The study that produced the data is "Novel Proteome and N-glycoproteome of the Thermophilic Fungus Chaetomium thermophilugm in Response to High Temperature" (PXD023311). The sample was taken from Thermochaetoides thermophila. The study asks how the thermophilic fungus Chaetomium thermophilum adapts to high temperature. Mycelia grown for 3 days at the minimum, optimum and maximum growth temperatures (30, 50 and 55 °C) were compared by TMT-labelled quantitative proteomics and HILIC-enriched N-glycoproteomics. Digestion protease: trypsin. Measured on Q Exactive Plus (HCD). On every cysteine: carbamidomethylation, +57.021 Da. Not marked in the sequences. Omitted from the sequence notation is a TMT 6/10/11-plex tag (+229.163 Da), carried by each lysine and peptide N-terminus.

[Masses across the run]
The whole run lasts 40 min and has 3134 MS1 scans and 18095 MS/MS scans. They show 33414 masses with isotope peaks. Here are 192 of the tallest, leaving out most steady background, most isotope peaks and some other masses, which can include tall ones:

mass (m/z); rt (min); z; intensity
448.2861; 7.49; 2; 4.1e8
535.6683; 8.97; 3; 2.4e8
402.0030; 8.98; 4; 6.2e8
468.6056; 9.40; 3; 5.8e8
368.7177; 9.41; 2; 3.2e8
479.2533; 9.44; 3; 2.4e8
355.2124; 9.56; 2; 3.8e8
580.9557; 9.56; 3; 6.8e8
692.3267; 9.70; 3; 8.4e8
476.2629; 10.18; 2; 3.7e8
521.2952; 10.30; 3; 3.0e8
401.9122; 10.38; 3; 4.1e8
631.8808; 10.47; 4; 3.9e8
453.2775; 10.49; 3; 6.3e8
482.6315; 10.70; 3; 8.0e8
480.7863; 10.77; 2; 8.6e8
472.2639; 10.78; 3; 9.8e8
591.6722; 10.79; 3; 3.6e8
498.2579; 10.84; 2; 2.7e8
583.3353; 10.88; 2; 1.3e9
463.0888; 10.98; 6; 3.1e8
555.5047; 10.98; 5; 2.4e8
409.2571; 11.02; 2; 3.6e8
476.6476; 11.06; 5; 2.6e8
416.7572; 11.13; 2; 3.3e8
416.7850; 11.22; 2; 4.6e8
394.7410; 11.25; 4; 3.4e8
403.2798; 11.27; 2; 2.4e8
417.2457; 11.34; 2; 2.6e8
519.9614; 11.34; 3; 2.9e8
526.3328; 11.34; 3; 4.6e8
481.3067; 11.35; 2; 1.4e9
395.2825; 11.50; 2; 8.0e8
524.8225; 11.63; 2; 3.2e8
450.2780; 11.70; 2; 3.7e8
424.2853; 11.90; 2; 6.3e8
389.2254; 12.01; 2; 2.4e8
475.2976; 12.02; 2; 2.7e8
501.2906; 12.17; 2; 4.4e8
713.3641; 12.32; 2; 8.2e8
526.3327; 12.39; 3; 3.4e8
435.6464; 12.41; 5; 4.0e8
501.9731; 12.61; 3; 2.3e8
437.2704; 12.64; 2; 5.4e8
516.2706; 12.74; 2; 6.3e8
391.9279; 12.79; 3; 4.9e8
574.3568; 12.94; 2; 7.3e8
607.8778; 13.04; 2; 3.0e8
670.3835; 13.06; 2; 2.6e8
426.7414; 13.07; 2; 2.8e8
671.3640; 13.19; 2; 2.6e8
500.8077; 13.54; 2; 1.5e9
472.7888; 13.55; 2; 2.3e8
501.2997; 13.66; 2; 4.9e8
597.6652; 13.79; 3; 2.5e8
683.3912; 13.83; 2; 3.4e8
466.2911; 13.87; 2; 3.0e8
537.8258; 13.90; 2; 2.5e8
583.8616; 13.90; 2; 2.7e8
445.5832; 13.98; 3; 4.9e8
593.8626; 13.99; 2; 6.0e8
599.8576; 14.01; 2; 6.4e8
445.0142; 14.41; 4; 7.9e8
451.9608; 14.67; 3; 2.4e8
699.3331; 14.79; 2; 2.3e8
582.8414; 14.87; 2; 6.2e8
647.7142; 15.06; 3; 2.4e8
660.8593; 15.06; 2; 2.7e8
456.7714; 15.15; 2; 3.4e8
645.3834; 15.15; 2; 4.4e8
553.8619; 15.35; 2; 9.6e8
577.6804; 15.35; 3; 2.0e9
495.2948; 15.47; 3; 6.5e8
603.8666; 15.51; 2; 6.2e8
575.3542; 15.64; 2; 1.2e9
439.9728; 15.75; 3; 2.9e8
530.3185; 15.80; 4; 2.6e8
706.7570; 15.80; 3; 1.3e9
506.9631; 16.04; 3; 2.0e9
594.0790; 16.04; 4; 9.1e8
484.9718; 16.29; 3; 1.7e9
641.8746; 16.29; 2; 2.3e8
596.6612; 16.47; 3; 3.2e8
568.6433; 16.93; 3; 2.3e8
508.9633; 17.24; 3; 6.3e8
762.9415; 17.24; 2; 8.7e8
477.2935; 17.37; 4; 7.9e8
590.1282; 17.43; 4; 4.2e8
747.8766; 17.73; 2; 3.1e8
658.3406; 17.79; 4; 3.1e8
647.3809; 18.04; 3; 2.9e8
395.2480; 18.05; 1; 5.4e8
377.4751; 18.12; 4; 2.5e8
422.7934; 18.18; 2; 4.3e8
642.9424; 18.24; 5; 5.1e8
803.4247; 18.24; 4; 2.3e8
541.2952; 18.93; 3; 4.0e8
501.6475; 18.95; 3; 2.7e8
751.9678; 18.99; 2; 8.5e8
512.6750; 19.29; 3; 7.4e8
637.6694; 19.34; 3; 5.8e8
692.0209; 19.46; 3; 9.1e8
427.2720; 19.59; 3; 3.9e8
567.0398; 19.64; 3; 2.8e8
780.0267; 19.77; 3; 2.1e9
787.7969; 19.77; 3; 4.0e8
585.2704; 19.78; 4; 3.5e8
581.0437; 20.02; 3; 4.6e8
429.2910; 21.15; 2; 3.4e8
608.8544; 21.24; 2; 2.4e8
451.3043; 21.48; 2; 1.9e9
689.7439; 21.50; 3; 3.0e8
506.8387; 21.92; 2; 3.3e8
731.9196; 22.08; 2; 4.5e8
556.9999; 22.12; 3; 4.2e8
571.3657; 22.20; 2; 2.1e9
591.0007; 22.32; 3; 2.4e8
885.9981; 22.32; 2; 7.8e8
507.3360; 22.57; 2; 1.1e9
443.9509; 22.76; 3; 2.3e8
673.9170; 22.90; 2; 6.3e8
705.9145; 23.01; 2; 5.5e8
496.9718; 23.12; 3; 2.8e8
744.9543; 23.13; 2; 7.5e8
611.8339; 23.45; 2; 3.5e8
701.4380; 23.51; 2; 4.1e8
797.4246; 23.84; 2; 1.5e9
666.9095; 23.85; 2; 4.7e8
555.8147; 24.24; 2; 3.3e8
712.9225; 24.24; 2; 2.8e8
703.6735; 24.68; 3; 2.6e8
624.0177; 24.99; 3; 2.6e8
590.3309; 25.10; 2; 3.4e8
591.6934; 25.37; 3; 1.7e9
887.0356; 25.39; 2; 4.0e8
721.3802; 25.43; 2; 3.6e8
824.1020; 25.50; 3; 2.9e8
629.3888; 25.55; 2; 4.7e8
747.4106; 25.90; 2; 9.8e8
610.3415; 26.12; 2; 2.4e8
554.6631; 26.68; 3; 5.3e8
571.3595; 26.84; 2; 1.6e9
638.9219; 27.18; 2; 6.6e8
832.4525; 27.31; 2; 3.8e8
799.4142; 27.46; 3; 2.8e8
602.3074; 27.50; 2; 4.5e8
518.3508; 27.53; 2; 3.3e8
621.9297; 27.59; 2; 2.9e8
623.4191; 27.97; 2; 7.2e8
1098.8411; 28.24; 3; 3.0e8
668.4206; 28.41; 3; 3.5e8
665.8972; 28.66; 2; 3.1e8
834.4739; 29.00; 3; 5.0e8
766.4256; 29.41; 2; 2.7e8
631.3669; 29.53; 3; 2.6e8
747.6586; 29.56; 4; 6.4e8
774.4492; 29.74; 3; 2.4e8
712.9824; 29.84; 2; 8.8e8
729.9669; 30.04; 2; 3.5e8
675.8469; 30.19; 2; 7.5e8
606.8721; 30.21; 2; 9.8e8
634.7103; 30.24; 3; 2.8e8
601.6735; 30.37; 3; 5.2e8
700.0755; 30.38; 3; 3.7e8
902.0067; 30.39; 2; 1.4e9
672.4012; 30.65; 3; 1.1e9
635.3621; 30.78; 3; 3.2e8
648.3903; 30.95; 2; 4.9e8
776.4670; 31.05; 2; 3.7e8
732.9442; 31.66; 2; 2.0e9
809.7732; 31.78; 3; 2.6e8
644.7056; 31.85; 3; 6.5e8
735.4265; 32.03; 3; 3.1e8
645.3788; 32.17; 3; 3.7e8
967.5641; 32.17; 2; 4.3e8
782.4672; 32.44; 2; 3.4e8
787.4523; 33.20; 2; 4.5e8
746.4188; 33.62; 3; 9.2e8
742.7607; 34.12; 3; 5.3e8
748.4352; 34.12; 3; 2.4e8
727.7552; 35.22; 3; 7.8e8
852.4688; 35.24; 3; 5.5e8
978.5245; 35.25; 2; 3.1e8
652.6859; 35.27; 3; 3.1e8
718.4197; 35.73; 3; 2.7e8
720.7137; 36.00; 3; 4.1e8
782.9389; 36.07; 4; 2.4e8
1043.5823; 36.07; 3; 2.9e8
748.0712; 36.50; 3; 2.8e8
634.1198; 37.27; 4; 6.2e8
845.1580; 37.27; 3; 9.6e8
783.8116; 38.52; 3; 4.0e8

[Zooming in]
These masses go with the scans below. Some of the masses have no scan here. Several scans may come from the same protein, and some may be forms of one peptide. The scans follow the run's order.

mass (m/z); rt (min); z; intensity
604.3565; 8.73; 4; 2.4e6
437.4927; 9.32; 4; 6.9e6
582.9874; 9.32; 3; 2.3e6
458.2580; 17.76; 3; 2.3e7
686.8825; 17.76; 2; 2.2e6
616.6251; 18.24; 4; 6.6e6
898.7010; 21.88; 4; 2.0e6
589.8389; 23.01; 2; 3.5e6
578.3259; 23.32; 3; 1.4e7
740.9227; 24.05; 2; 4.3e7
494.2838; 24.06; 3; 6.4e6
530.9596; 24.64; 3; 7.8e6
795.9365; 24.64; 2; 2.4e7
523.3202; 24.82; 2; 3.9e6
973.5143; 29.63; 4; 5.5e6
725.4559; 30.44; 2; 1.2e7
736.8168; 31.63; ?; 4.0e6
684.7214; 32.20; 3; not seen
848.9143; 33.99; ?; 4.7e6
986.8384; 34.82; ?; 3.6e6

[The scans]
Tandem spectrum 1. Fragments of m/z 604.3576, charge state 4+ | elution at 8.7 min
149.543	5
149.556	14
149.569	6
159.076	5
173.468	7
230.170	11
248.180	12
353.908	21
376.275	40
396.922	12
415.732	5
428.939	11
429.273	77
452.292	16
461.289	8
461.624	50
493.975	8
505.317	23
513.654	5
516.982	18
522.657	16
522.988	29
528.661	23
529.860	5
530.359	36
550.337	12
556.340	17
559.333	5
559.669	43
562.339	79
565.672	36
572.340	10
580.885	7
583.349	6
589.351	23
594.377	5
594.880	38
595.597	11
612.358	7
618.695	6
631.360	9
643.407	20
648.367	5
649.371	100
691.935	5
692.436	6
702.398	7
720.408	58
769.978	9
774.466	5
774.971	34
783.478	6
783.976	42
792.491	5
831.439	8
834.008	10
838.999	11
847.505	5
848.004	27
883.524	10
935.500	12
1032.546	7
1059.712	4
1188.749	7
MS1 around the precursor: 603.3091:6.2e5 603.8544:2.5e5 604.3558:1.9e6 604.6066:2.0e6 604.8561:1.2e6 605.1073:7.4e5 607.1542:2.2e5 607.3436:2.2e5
Possible sequences:
* KKDEPPPSQASGEK: 99%
From: U three protein 23 (CTHT_0009700, G0S0E2, Chaetomium thermophilum)
Marked peaks: 159.076 = AS internal | 230.170 = intact tag | 353.908 = b3^3 | 376.275 = y1 | 396.922 = b4^3 | 415.732 = y6-H2O^2 | 429.273 = b5^3 | 461.624 = b6^3 | 493.975 = b7^3 | 505.317 = y2 | 522.988 = b8^3 | 530.359 = b3^2 | 562.339 = y3 | 565.672 = b9^3 | 589.351 = b10^3 | 594.880 = b4^2 | 631.360 = y4-H2O | 643.407 = b5^2 | 649.371 = y4 | 691.935 = b6^2 | 692.436 = b6^2 13C | 702.398 = y5-H2O | 720.408 = y5 | 774.971 = b8-H2O^2 | 783.976 = b8^2 | 831.439 = y6-NH3 | 838.999 = b9-H2O^2 | 848.004 = b9^2 | 883.524 = b10^2 | 935.500 = y7 | 1032.546 = y8 | 1059.712 = b3 | 1188.749 = b4

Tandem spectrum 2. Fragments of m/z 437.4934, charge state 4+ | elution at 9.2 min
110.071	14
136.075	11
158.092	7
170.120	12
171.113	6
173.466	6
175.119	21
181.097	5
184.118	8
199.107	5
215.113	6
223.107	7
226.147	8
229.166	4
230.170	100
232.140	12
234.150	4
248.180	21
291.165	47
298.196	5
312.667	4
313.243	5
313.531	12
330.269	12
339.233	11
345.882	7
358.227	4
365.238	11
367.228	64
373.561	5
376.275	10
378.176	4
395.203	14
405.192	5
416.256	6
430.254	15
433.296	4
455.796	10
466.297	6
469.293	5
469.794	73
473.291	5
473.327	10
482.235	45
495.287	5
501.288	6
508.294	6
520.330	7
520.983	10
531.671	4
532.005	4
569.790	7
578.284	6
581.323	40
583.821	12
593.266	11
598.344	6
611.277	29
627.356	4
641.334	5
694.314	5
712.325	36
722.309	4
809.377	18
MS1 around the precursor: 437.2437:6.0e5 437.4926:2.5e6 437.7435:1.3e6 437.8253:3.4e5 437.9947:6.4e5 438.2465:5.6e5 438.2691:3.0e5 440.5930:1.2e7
Possible sequences:
* HVDKPTESYGR: 99%
From: Ribulose-phosphate 3-epimerase (CTHT_0003090, G0RZI6, Chaetomium thermophilum)
Marked peaks: 110.071 = Imm-H | 136.075 = Imm-Y | 158.092 = y1-NH3 | 171.113 = PT-CO internal | 175.119 = y1 | 181.097 = PT-H2O internal | 184.118 = b1^2 | 199.107 = PT internal | 215.113 = y2-NH3 | 230.170 = intact tag | 232.140 = y2 | 291.165 = b3^2 | 313.531 = b4^3 | 339.233 = a1 | 345.882 = b5^3 | 367.228 = b1 | 378.176 = y3-NH3 | 395.203 = y3 | 405.192 = y7^2 | 466.297 = b2 | 469.794 = b4^2 | 473.291 = DK internal | 482.235 = y4 | 581.323 = b3 | 583.821 = y8^2 | 593.266 = y5-H2O | 611.277 = y5 | 641.334 = y9^2 | 694.314 = y6-H2O | 712.325 = y6 | 809.377 = y7

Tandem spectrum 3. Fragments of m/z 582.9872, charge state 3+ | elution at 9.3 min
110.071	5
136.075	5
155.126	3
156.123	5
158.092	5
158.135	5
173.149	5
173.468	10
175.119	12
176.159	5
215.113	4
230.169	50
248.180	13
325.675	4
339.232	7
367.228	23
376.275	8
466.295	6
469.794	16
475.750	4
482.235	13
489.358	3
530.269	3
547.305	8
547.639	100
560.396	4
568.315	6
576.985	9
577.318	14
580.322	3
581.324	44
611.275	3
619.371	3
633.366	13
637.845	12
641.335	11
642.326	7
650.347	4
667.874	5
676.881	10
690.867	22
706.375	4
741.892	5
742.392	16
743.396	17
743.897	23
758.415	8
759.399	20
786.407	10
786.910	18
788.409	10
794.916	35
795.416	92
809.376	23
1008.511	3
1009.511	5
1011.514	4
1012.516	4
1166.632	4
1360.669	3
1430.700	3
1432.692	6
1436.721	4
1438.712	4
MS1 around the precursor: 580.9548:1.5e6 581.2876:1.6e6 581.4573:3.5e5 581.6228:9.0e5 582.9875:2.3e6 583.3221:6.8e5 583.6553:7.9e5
The same neutral mass as scan 2, in a different charge state and at about the same time. The peaks in common include scan 2's b2, b3, b4^2, y1, y4, y5, y7 and y9^2.
Possible sequences:
* HVDKPTESYGR: 99%
From: Ribulose-phosphate 3-epimerase (CTHT_0003090, G0RZI6, Chaetomium thermophilum)
Marked peaks: 110.071 = Imm-H | 136.075 = Imm-Y | 158.092 = y1-NH3 | 175.119 = y1 | 215.113 = y2-NH3 | 230.169 = intact tag | 339.232 = a1 | 367.228 = b1 | 466.295 = b2 | 469.794 = b4^2 | 482.235 = y4 | 576.985 = prec-H2O^3 | 577.318 = prec-NH3^3 | 581.324 = b3 | 611.275 = y5 | 633.366 = b7^2 | 641.335 = y9^2 | 667.874 = b8-H2O^2 | 676.881 = b8^2 | 690.867 = y10^2 | 758.415 = b9^2 | 809.376 = y7 | 1166.632 = y8

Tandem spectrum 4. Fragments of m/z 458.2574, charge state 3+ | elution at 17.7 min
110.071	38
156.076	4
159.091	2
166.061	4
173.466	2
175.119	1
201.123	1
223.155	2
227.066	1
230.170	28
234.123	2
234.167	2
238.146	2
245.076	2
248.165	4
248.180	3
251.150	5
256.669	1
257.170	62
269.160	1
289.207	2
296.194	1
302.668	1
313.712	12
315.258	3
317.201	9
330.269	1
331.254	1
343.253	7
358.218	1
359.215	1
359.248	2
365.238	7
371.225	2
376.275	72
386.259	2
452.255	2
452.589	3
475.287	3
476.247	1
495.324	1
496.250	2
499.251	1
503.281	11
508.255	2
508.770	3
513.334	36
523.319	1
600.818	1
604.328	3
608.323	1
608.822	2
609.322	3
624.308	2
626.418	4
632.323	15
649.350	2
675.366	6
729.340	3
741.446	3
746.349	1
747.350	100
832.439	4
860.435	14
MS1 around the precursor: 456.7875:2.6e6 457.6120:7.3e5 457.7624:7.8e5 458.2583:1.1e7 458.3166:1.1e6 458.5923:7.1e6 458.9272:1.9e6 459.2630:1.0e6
Possible sequences:
* SWEDLHK: 99%
From: Large ribosomal subunit protein uL29m (CTHT_0029680, G0S8F3, Chaetomium thermophilum)
Marked peaks: 110.071 = Imm-H | 159.091 = Imm-W | 223.155 = LH-CO internal | 227.066 = ED-H2O internal | 230.170 = intact tag | 245.076 = ED internal | 251.150 = LH internal | 257.170 = y2^2 | 289.207 = a1 | 313.712 = y3^2 | 317.201 = b1 | 359.248 = y1-NH3 | 371.225 = y4^2 | 376.275 = y1 | 452.255 = prec-H2O^3 | 452.589 = prec-H2O^3 13C | 475.287 = a2 | 495.324 = y2-H2O | 499.251 = b6^2 | 503.281 = b2 | 513.334 = y2 | 604.328 = a3 | 626.418 = y3 | 632.323 = b3 | 729.340 = b4-H2O | 741.446 = y4 | 747.350 = b4 | 832.439 = a5 | 860.435 = b5

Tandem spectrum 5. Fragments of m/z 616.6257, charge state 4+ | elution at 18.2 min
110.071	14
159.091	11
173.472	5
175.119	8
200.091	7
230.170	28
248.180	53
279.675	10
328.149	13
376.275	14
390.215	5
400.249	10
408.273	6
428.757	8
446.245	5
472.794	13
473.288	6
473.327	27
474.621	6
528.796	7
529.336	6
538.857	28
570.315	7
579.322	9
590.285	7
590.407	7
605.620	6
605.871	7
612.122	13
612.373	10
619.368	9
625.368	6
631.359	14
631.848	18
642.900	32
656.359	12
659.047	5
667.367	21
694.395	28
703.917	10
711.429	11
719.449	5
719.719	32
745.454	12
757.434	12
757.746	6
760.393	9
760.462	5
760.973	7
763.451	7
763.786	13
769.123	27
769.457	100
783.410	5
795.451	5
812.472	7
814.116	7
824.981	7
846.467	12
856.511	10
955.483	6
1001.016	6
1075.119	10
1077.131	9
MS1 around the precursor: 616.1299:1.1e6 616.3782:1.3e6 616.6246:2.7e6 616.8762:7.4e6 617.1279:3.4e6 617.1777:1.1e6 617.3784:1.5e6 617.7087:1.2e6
Possible sequences:
* VKEELSQDKETLK: 99%
From: UNC-45/Cro1/She4 central domain-containing protein (CTHT_0004450, G0RXV7, Chaetomium thermophilum)
Marked peaks: 230.170 = intact tag | 376.275 = y1 | 408.273 = b3^2 | 472.794 = b4^2 | 529.336 = b5^2 | 538.857 = y5^2 | 590.407 = y3 | 612.122 = prec-H2O^4 | 612.373 = prec-NH3^4 | 625.368 = b10^3 | 659.047 = b11^3 | 694.395 = b8^2 | 703.917 = y8^2 | 719.449 = y4 | 760.462 = y9^2 | 824.981 = y10^2

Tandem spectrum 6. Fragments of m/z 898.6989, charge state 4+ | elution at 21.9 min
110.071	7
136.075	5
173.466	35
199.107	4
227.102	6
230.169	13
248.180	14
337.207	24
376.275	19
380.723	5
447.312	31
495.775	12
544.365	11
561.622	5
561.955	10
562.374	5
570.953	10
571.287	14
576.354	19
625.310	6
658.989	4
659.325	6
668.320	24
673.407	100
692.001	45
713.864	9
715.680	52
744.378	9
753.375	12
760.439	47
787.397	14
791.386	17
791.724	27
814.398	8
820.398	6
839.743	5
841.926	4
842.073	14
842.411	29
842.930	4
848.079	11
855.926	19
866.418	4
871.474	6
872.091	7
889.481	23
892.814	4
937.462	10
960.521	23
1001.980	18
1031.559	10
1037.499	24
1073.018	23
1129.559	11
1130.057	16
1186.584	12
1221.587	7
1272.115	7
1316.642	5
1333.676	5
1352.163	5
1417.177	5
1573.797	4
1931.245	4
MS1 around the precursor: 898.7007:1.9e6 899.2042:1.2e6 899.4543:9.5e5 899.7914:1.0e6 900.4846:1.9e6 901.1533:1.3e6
Possible sequences:
* KAGCDLYCFHYEAAINSTAAESPEAK selected as M+1: 98%
From: Ribulose-phosphate 3-epimerase (CTHT_0003090, G0RZI6, Chaetomium thermophilum)
Marked peaks: 110.071 = Imm-H | 136.075 = Imm-Y | 199.107 = PE-CO internal | 227.102 = PE internal | 230.169 = intact tag | 337.207 = y4^2 | 376.275 = y1 | 380.723 = y5^2 | 447.312 = y2 | 495.775 = b5^2 | 570.953 = b10^3 | 571.287 = b10^3 13C | 576.354 = y3 | 625.310 = b11^3 | 668.320 = b12^3 | 673.407 = y4 | 692.001 = b13^3 | 713.864 = b8^2 | 715.680 = b14^3 | 753.375 = b15^3 | 760.439 = y5 | 787.397 = b9^2 | 791.386 = b16^3 | 791.724 = b16^3 13C | 820.398 = b17^3 | 855.926 = b10^2 | 871.474 = y6-H2O | 889.481 = y6 | 937.462 = b11^2 | 960.521 = y7 | 1001.980 = b12^2 | 1031.559 = y8 | 1037.499 = b13^2 | 1073.018 = b14^2 | 1129.559 = b15^2 | 1130.057 = b15^2 13C | 1186.584 = b16^2 | 1221.587 = b17-NH3^2 | 1272.115 = b18-NH3^2 | 1316.642 = y11-NH3 | 1333.676 = y11 | 1573.797 = b9

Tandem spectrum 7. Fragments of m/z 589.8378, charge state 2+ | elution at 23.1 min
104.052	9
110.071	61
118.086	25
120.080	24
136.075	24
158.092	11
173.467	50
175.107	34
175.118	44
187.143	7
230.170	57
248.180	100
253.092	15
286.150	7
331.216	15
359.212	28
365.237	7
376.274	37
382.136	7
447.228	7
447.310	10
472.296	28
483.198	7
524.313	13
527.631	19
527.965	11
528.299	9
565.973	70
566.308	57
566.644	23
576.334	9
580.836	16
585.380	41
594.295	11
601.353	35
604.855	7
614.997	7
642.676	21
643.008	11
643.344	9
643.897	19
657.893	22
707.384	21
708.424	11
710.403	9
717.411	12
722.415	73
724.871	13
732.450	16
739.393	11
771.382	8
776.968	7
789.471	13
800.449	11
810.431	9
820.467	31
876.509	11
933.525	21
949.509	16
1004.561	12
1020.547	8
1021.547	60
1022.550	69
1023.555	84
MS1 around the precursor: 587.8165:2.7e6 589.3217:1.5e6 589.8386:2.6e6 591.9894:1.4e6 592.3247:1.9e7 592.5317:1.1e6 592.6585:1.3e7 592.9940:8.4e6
Possible sequences:
* ELLFGSGAR: 99%
From: Magnesium transporter (CTHT_0012710, G0S186, Chaetomium thermophilum)
Marked peaks: 120.080 = Imm-F | 158.092 = y1-NH3 | 175.118 = y1 | 230.170 = intact tag | 286.150 = y3-NH3 | 331.216 = a1 | 359.212 = b1 | 447.228 = y5 | 472.296 = b2 | 580.836 = prec-H2O^2 | 585.380 = b3 | 594.295 = y6 | 707.384 = y7 | 732.450 = b4 | 789.471 = b5 | 820.467 = y8 | 876.509 = b6 | 933.525 = b7 | 1004.561 = b8

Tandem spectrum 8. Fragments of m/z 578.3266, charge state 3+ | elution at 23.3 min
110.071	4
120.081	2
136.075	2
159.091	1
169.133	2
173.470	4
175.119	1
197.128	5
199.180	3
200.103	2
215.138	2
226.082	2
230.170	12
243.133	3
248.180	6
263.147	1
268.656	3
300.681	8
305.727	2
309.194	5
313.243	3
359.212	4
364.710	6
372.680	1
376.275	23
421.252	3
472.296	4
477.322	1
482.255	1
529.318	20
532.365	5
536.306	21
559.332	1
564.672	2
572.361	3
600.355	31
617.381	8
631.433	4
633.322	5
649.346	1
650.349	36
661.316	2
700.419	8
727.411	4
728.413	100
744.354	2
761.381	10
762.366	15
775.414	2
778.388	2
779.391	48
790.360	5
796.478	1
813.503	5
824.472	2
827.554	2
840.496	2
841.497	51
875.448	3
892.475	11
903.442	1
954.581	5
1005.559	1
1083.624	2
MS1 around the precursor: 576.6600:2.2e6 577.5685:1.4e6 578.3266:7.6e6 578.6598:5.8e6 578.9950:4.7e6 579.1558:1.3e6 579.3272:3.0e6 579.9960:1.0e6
Possible sequences:
* ELGAQLIENCK: 99%
From: Fatty acid synthase subunit alpha (CTHT_0037740, G0S866, Chaetomium thermophilum)
Marked peaks: 200.103 = AQ internal | 215.138 = IE-CO internal | 230.170 = intact tag | 243.133 = IE internal | 268.656 = y2^2 | 359.212 = b1 | 376.275 = y1 | 472.296 = b2 | 529.318 = b3 | 536.306 = y2 | 572.361 = a4 | 600.355 = b4 | 633.322 = y3-NH3 | 650.349 = y3 | 700.419 = a5 | 728.413 = b5 | 761.381 = y4-H2O | 762.366 = y4-NH3 | 779.391 = y4 | 813.503 = a6 | 824.472 = b6-NH3 | 841.497 = b6 | 875.448 = y5-NH3 | 892.475 = y5 | 954.581 = b7 | 1005.559 = y6 | 1083.624 = b8

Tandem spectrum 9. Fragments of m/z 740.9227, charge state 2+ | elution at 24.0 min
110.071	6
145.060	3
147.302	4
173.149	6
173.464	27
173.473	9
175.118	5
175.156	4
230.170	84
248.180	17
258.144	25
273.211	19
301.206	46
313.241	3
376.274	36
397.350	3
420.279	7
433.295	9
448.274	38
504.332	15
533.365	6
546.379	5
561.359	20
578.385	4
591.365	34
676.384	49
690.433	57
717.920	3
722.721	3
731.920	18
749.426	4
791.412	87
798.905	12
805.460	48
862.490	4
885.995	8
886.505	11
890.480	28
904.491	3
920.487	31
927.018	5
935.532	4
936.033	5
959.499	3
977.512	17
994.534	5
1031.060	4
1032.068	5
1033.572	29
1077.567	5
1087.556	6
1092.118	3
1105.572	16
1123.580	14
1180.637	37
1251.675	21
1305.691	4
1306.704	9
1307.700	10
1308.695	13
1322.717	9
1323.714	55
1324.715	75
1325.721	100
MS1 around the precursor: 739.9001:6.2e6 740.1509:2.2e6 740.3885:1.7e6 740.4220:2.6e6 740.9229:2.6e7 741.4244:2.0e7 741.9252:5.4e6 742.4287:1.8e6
Possible sequences:
* AFLDDVSQK: 99%
From: Fatty acid synthase subunit alpha (CTHT_0037740, G0S866, Chaetomium thermophilum)
Marked peaks: 230.170 = intact tag | 273.211 = a1 | 301.206 = b1 | 376.274 = y1 | 420.279 = a2 | 448.274 = b2 | 504.332 = y2 | 533.365 = a3 | 561.359 = b3 | 591.365 = y3 | 676.384 = b4 | 690.433 = y4 | 731.920 = prec-H2O^2 | 791.412 = b5 | 805.460 = y5 | 862.490 = a6 | 890.480 = b6 | 920.487 = y6 | 959.499 = b7-H2O | 977.512 = b7 | 1033.572 = y7 | 1087.556 = b8-H2O | 1105.572 = b8 | 1180.637 = y8

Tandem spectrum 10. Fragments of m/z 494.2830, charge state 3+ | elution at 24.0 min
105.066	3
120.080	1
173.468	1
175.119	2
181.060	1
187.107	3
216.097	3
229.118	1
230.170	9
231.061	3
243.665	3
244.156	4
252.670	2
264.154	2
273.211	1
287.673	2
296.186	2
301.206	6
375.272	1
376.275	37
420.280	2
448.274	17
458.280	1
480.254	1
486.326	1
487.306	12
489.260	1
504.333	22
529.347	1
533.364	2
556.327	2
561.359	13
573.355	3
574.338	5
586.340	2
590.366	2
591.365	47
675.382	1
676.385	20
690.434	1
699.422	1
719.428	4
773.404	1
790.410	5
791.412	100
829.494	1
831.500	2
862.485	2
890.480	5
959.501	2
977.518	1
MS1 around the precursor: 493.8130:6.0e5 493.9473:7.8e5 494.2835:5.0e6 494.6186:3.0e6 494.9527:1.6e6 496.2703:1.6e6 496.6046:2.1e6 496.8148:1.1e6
Same neutral mass as scan 9, in a different charge state and at about the same time. The peaks in common include that scan's b4, b5, b6, b7, y1, y2, y3 and y4.
Possible sequences:
* AFLDDVSQK: 99%
From: Fatty acid synthase subunit alpha (CTHT_0037740, G0S866, Chaetomium thermophilum)
Marked peaks: 120.080 = Imm-F | 187.107 = VS internal | 216.097 = SQ internal | 229.118 = LD internal | 230.170 = intact tag | 231.061 = DD internal | 244.156 = y2-NH3^2 | 252.670 = y2^2 | 273.211 = a1 | 287.673 = y3-NH3^2 | 296.186 = y3^2 | 301.206 = b1 | 376.275 = y1 | 420.280 = a2 | 448.274 = b2 | 486.326 = y2-H2O | 487.306 = y2-NH3 | 504.333 = y2 | 533.364 = a3 | 561.359 = b3 | 573.355 = y3-H2O | 574.338 = y3-NH3 | 591.365 = y3 | 676.385 = b4 | 690.434 = y4 | 773.404 = b5-H2O | 791.412 = b5 | 862.485 = a6 | 890.480 = b6 | 959.501 = b7-H2O | 977.518 = b7

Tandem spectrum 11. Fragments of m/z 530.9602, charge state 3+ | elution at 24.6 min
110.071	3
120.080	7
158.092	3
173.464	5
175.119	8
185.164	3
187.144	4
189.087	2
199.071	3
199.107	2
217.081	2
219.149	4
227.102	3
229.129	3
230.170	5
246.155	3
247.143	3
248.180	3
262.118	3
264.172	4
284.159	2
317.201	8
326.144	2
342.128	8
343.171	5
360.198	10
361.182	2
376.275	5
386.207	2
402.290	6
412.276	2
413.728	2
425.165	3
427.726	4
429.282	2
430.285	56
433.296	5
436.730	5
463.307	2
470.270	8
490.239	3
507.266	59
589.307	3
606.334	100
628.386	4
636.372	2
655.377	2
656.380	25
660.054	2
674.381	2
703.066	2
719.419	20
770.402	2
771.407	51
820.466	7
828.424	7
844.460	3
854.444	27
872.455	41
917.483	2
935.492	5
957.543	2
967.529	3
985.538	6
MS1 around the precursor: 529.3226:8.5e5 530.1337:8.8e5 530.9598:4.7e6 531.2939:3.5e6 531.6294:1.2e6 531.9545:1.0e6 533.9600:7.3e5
Possible sequences:
* SLPEDTIVFNAR: 99%
From: Amidohydrolase-related domain-containing protein (CTHT_0019320, G0S318, Chaetomium thermophilum)
Marked peaks: 120.080 = Imm-F | 158.092 = y1-NH3 | 175.119 = y1 | 189.087 = DT-CO internal | 199.071 = DT-H2O internal | 199.107 = PE-CO internal | 217.081 = DT internal | 219.149 = VF-CO internal | 227.102 = PE internal | 229.129 = y2-NH3 | 230.170 = intact tag | 246.155 = y2 | 247.143 = VF internal | 262.118 = FN internal | 317.201 = b1 | 342.128 = PED internal | 343.171 = y3-NH3 | 360.198 = y3 | 402.290 = a2 | 412.276 = b2-H2O | 430.285 = b2 | 490.239 = y4-NH3 | 507.266 = y4 | 589.307 = y5-NH3 | 606.334 = y5 | 628.386 = a4 | 656.380 = b4 | 719.419 = y6 | 771.407 = b5 | 820.466 = y7 | 844.460 = a6 | 854.444 = b6-H2O | 872.455 = b6 | 917.483 = y8-H2O | 935.492 = y8 | 957.543 = a7 | 967.529 = b7-H2O | 985.538 = b7

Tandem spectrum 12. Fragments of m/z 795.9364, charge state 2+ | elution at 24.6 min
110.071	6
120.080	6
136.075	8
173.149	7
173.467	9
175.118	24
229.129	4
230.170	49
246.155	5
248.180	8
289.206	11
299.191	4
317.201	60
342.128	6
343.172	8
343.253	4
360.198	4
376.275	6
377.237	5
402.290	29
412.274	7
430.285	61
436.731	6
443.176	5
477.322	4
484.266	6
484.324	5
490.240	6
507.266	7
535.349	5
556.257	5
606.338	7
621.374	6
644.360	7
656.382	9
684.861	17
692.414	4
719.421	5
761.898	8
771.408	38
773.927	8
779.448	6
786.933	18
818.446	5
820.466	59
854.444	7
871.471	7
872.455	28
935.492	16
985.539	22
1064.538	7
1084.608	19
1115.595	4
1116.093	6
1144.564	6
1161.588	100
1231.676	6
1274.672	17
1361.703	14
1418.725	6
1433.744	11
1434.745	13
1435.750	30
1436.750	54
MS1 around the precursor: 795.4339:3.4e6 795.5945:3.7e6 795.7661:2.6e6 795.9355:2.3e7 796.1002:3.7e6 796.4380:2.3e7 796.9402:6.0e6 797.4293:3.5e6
Same neutral mass as scan 11, in a different charge state and at about the same time. The peaks in common include that scan's y1, y2, y3, y4, y5, y6, y7 and y8.
Possible sequences:
* SLPEDTIVFNAR: 99%
From: Amidohydrolase-related domain-containing protein (CTHT_0019320, G0S318, Chaetomium thermophilum)
Marked peaks: 120.080 = Imm-F | 175.118 = y1 | 229.129 = y2-NH3 | 230.170 = intact tag | 246.155 = y2 | 289.206 = a1 | 317.201 = b1 | 342.128 = PED internal | 343.172 = y3-NH3 | 360.198 = y3 | 402.290 = a2 | 412.274 = b2-H2O | 430.285 = b2 | 443.176 = PEDT internal | 490.240 = y4-NH3 | 507.266 = y4 | 556.257 = PEDTI internal | 606.338 = y5 | 656.382 = b4 | 719.421 = y6 | 771.408 = b5 | 786.933 = prec-H2O^2 | 820.466 = y7 | 854.444 = b6-H2O | 872.455 = b6 | 935.492 = y8 | 985.539 = b7 | 1064.538 = y9 | 1084.608 = b8 | 1144.564 = y10-NH3 | 1161.588 = y10 | 1231.676 = b9 | 1274.672 = y11

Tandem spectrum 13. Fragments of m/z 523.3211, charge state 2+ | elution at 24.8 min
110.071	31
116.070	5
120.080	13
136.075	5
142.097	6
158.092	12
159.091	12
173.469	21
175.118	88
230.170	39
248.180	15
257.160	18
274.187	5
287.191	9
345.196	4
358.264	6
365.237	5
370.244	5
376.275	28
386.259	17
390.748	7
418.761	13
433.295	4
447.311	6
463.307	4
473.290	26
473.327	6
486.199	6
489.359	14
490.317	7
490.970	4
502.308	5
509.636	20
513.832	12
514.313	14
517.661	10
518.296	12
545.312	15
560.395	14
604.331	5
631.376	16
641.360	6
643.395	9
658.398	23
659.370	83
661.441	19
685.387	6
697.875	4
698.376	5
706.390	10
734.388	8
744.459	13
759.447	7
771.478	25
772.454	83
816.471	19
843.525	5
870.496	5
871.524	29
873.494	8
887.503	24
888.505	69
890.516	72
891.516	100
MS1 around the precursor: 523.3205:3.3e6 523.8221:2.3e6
Possible sequences:
* GVSWLVR: 99%
From: Cytoplasmic tRNA 2-thiolation protein 2 (NCS2, G0SFJ9, Chaetomium thermophilum)
Marked peaks: 158.092 = y1-NH3 | 159.091 = Imm-W | 175.118 = y1 | 230.170 = intact tag | 257.160 = y2-NH3 | 274.187 = y2 | 287.191 = b1 | 358.264 = a2 | 370.244 = y3-NH3 | 386.259 = b2 | 473.290 = b3 | 514.313 = prec-H2O^2 | 631.376 = a4 | 641.360 = b4-H2O | 659.370 = b4 | 744.459 = a5 | 759.447 = y6 | 772.454 = b5 | 843.525 = a6 | 871.524 = b6
Likely also present: SLDLLHTAIK (3+), giving 376.275 = y1 | 489.359 = y2 | 545.312 = b3 | 560.395 = y3 | 658.398 = b4 | 661.441 = y4 | 771.478 = b5

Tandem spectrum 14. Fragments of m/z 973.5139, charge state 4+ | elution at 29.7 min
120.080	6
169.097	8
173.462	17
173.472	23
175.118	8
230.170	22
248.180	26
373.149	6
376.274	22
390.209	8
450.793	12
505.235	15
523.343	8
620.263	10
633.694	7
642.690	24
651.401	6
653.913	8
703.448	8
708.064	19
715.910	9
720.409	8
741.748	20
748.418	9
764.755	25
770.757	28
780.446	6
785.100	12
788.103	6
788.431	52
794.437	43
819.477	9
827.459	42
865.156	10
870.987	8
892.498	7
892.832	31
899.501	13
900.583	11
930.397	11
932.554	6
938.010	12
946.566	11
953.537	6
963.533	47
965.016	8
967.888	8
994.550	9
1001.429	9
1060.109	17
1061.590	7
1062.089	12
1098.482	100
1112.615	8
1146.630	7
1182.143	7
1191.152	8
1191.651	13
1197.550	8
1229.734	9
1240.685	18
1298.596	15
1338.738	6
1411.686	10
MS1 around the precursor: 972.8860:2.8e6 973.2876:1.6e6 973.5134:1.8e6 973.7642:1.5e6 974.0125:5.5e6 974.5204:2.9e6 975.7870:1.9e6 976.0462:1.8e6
Possible sequences:
* KQLLHEVVIQEDLDPFQ[+0.9840]CSAETAEQFK: 55%
* KQLLHEVVIQEDLDPFQCSAETAEQFK selected as M+1: 30%
From: Fatty acid synthase subunit alpha (CTHT_0037740, G0S866, Chaetomium thermophilum)
Marked peaks under the best match: 120.080 = Imm-F | 230.170 = intact tag | 376.274 = y1 | 523.343 = y2 | 651.401 = y3 | 653.913 = b7^2 | 703.448 = b8^2 | 780.446 = y4 | 1060.109 = b14^2

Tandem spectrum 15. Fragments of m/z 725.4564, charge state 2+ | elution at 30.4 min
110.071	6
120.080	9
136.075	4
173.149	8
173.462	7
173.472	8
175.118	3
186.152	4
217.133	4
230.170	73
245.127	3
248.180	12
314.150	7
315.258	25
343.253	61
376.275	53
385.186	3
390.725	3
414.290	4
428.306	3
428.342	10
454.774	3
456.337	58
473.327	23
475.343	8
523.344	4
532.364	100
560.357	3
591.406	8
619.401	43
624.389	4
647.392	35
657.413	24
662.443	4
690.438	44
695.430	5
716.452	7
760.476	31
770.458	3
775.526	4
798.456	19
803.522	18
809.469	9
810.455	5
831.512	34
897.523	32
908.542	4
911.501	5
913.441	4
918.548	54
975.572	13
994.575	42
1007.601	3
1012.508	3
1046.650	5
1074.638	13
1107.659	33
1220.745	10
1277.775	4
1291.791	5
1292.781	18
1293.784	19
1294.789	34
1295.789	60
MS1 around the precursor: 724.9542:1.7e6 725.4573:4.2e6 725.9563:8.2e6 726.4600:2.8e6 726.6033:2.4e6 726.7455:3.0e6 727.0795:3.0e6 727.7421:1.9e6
Possible sequences:
* LLYAIDGVK: 99%
From: Senescence domain-containing protein (CTHT_0037910, G0S883, Chaetomium thermophilum)
Marked peaks: 136.075 = Imm-Y | 230.170 = intact tag | 315.258 = a1 | 343.253 = b1 | 376.275 = y1 | 428.342 = a2 | 456.337 = b2 | 475.343 = y2 | 532.364 = y3 | 591.406 = a3 | 619.401 = b3 | 647.392 = y4 | 662.443 = a4 | 690.438 = b4 | 716.452 = prec-H2O^2 | 760.476 = y5 | 775.526 = a5 | 803.522 = b5 | 831.512 = y6 | 918.548 = b6 | 975.572 = b7 | 994.575 = y7 | 1046.650 = a8 | 1074.638 = b8 | 1107.659 = y8
Likely also present: VVGPSEVPFSAAFPSPK (3+), giving 428.306 = b2 | 473.327 = y2 | 560.357 = y3 | 657.413 = y4 | 798.456 = b6 | 897.523 = b7

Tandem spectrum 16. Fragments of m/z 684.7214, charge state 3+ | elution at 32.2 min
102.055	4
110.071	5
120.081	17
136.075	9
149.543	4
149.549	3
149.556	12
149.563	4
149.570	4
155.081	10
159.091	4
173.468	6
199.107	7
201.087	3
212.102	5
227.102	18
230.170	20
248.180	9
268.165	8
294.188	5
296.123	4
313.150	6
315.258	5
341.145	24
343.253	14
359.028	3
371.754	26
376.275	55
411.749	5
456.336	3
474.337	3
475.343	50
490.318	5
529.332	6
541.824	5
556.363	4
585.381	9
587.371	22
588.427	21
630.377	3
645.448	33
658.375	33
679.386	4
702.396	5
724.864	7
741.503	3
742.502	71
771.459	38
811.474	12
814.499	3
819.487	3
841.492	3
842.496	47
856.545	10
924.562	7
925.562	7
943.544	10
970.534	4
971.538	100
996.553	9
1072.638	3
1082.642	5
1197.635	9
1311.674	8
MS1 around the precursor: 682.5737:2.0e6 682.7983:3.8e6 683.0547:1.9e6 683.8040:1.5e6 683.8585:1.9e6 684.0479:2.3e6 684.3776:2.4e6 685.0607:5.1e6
Possible sequences:
* LIEPELFGGYDPNK selected as M+2: 90%
From: Fatty acid synthase subunit alpha (CTHT_0037740, G0S866, Chaetomium thermophilum)
Marked peaks: 102.055 = Imm-E | 120.081 = Imm-F | 136.075 = Imm-Y | 230.170 = intact tag | 294.188 = y3^2 | 315.258 = a1 | 343.253 = b1 | 376.275 = y1 | 456.336 = b2 | 490.318 = y2 | 585.381 = b3 | 587.371 = y3 | 702.396 = y4 | 724.864 = y11-NH3^2 | 811.474 = b5 | 924.562 = b6 | 925.562 = b6 13C

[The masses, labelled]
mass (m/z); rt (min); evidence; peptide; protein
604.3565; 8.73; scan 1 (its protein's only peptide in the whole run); KKDEPPPSQASGEK; U three protein 23 (G0S0E2) (rests on one peptide)
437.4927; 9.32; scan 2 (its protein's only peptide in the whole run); HVDKPTESYGR; Ribulose-phosphate 3-epimerase (G0RZI6) (rests on one peptide)
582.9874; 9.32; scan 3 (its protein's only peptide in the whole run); HVDKPTESYGR; Ribulose-phosphate 3-epimerase (G0RZI6) (rests on one peptide)
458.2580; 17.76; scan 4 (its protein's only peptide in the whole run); SWEDLHK; Large ribosomal subunit protein uL29m (G0S8F3) (rests on one peptide)
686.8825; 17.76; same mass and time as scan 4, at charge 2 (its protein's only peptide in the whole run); SWEDLHK; Large ribosomal subunit protein uL29m (G0S8F3) (rests on one peptide)
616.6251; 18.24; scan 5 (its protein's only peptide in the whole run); VKEELSQDKETLK; UNC-45/Cro1/She4 central domain-containing protein (G0RXV7) (rests on one peptide)
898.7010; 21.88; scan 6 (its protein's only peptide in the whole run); KAGCDLYCFHYEAAINSTAAESPEAK selected as M+1; Ribulose-phosphate 3-epimerase (G0RZI6) (rests on one peptide)
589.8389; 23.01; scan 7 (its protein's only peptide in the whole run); ELLFGSGAR; Magnesium transporter (G0S186) (rests on one peptide)
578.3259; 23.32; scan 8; ELGAQLIENCK; Fatty acid synthase subunit alpha (G0S866)
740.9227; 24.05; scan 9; AFLDDVSQK; Fatty acid synthase subunit alpha (G0S866)
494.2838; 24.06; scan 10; AFLDDVSQK; Fatty acid synthase subunit alpha (G0S866)
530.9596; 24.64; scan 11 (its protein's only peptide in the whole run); SLPEDTIVFNAR; Amidohydrolase-related domain-containing protein (G0S318) (rests on one peptide)
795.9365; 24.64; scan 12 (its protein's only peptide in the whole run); SLPEDTIVFNAR; Amidohydrolase-related domain-containing protein (G0S318) (rests on one peptide)
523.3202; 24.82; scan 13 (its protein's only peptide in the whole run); GVSWLVR; NCS2 (rests on one peptide)
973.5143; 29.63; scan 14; KQLLHEVVIQEDLDPFQ[+0.9840]CSAETAEQFK (uncertain); Fatty acid synthase subunit alpha (G0S866)
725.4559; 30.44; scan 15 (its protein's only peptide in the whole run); LLYAIDGVK; Senescence domain-containing protein (G0S883) (rests on one peptide)
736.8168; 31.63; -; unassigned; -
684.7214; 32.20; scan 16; LIEPELFGGYDPNK selected as M+2; Fatty acid synthase subunit alpha (G0S866)
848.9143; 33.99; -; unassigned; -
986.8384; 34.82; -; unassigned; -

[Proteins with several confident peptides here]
- Scans 2, 3 and 6: 2 peptides of Ribulose-phosphate 3-epimerase (CTHT_0003090, G0RZI6, Chaetomium thermophilum). These scans cover residues 60-70 and 91-116 of its 252 residues.
- Scans 8, 9, 10, 14 and 16: 4 peptides of Fatty acid synthase subunit alpha (CTHT_0037740, G0S866, Chaetomium thermophilum). These scans cover residues 285-293, 468-478 and 1075-1115 of its 1865 residues.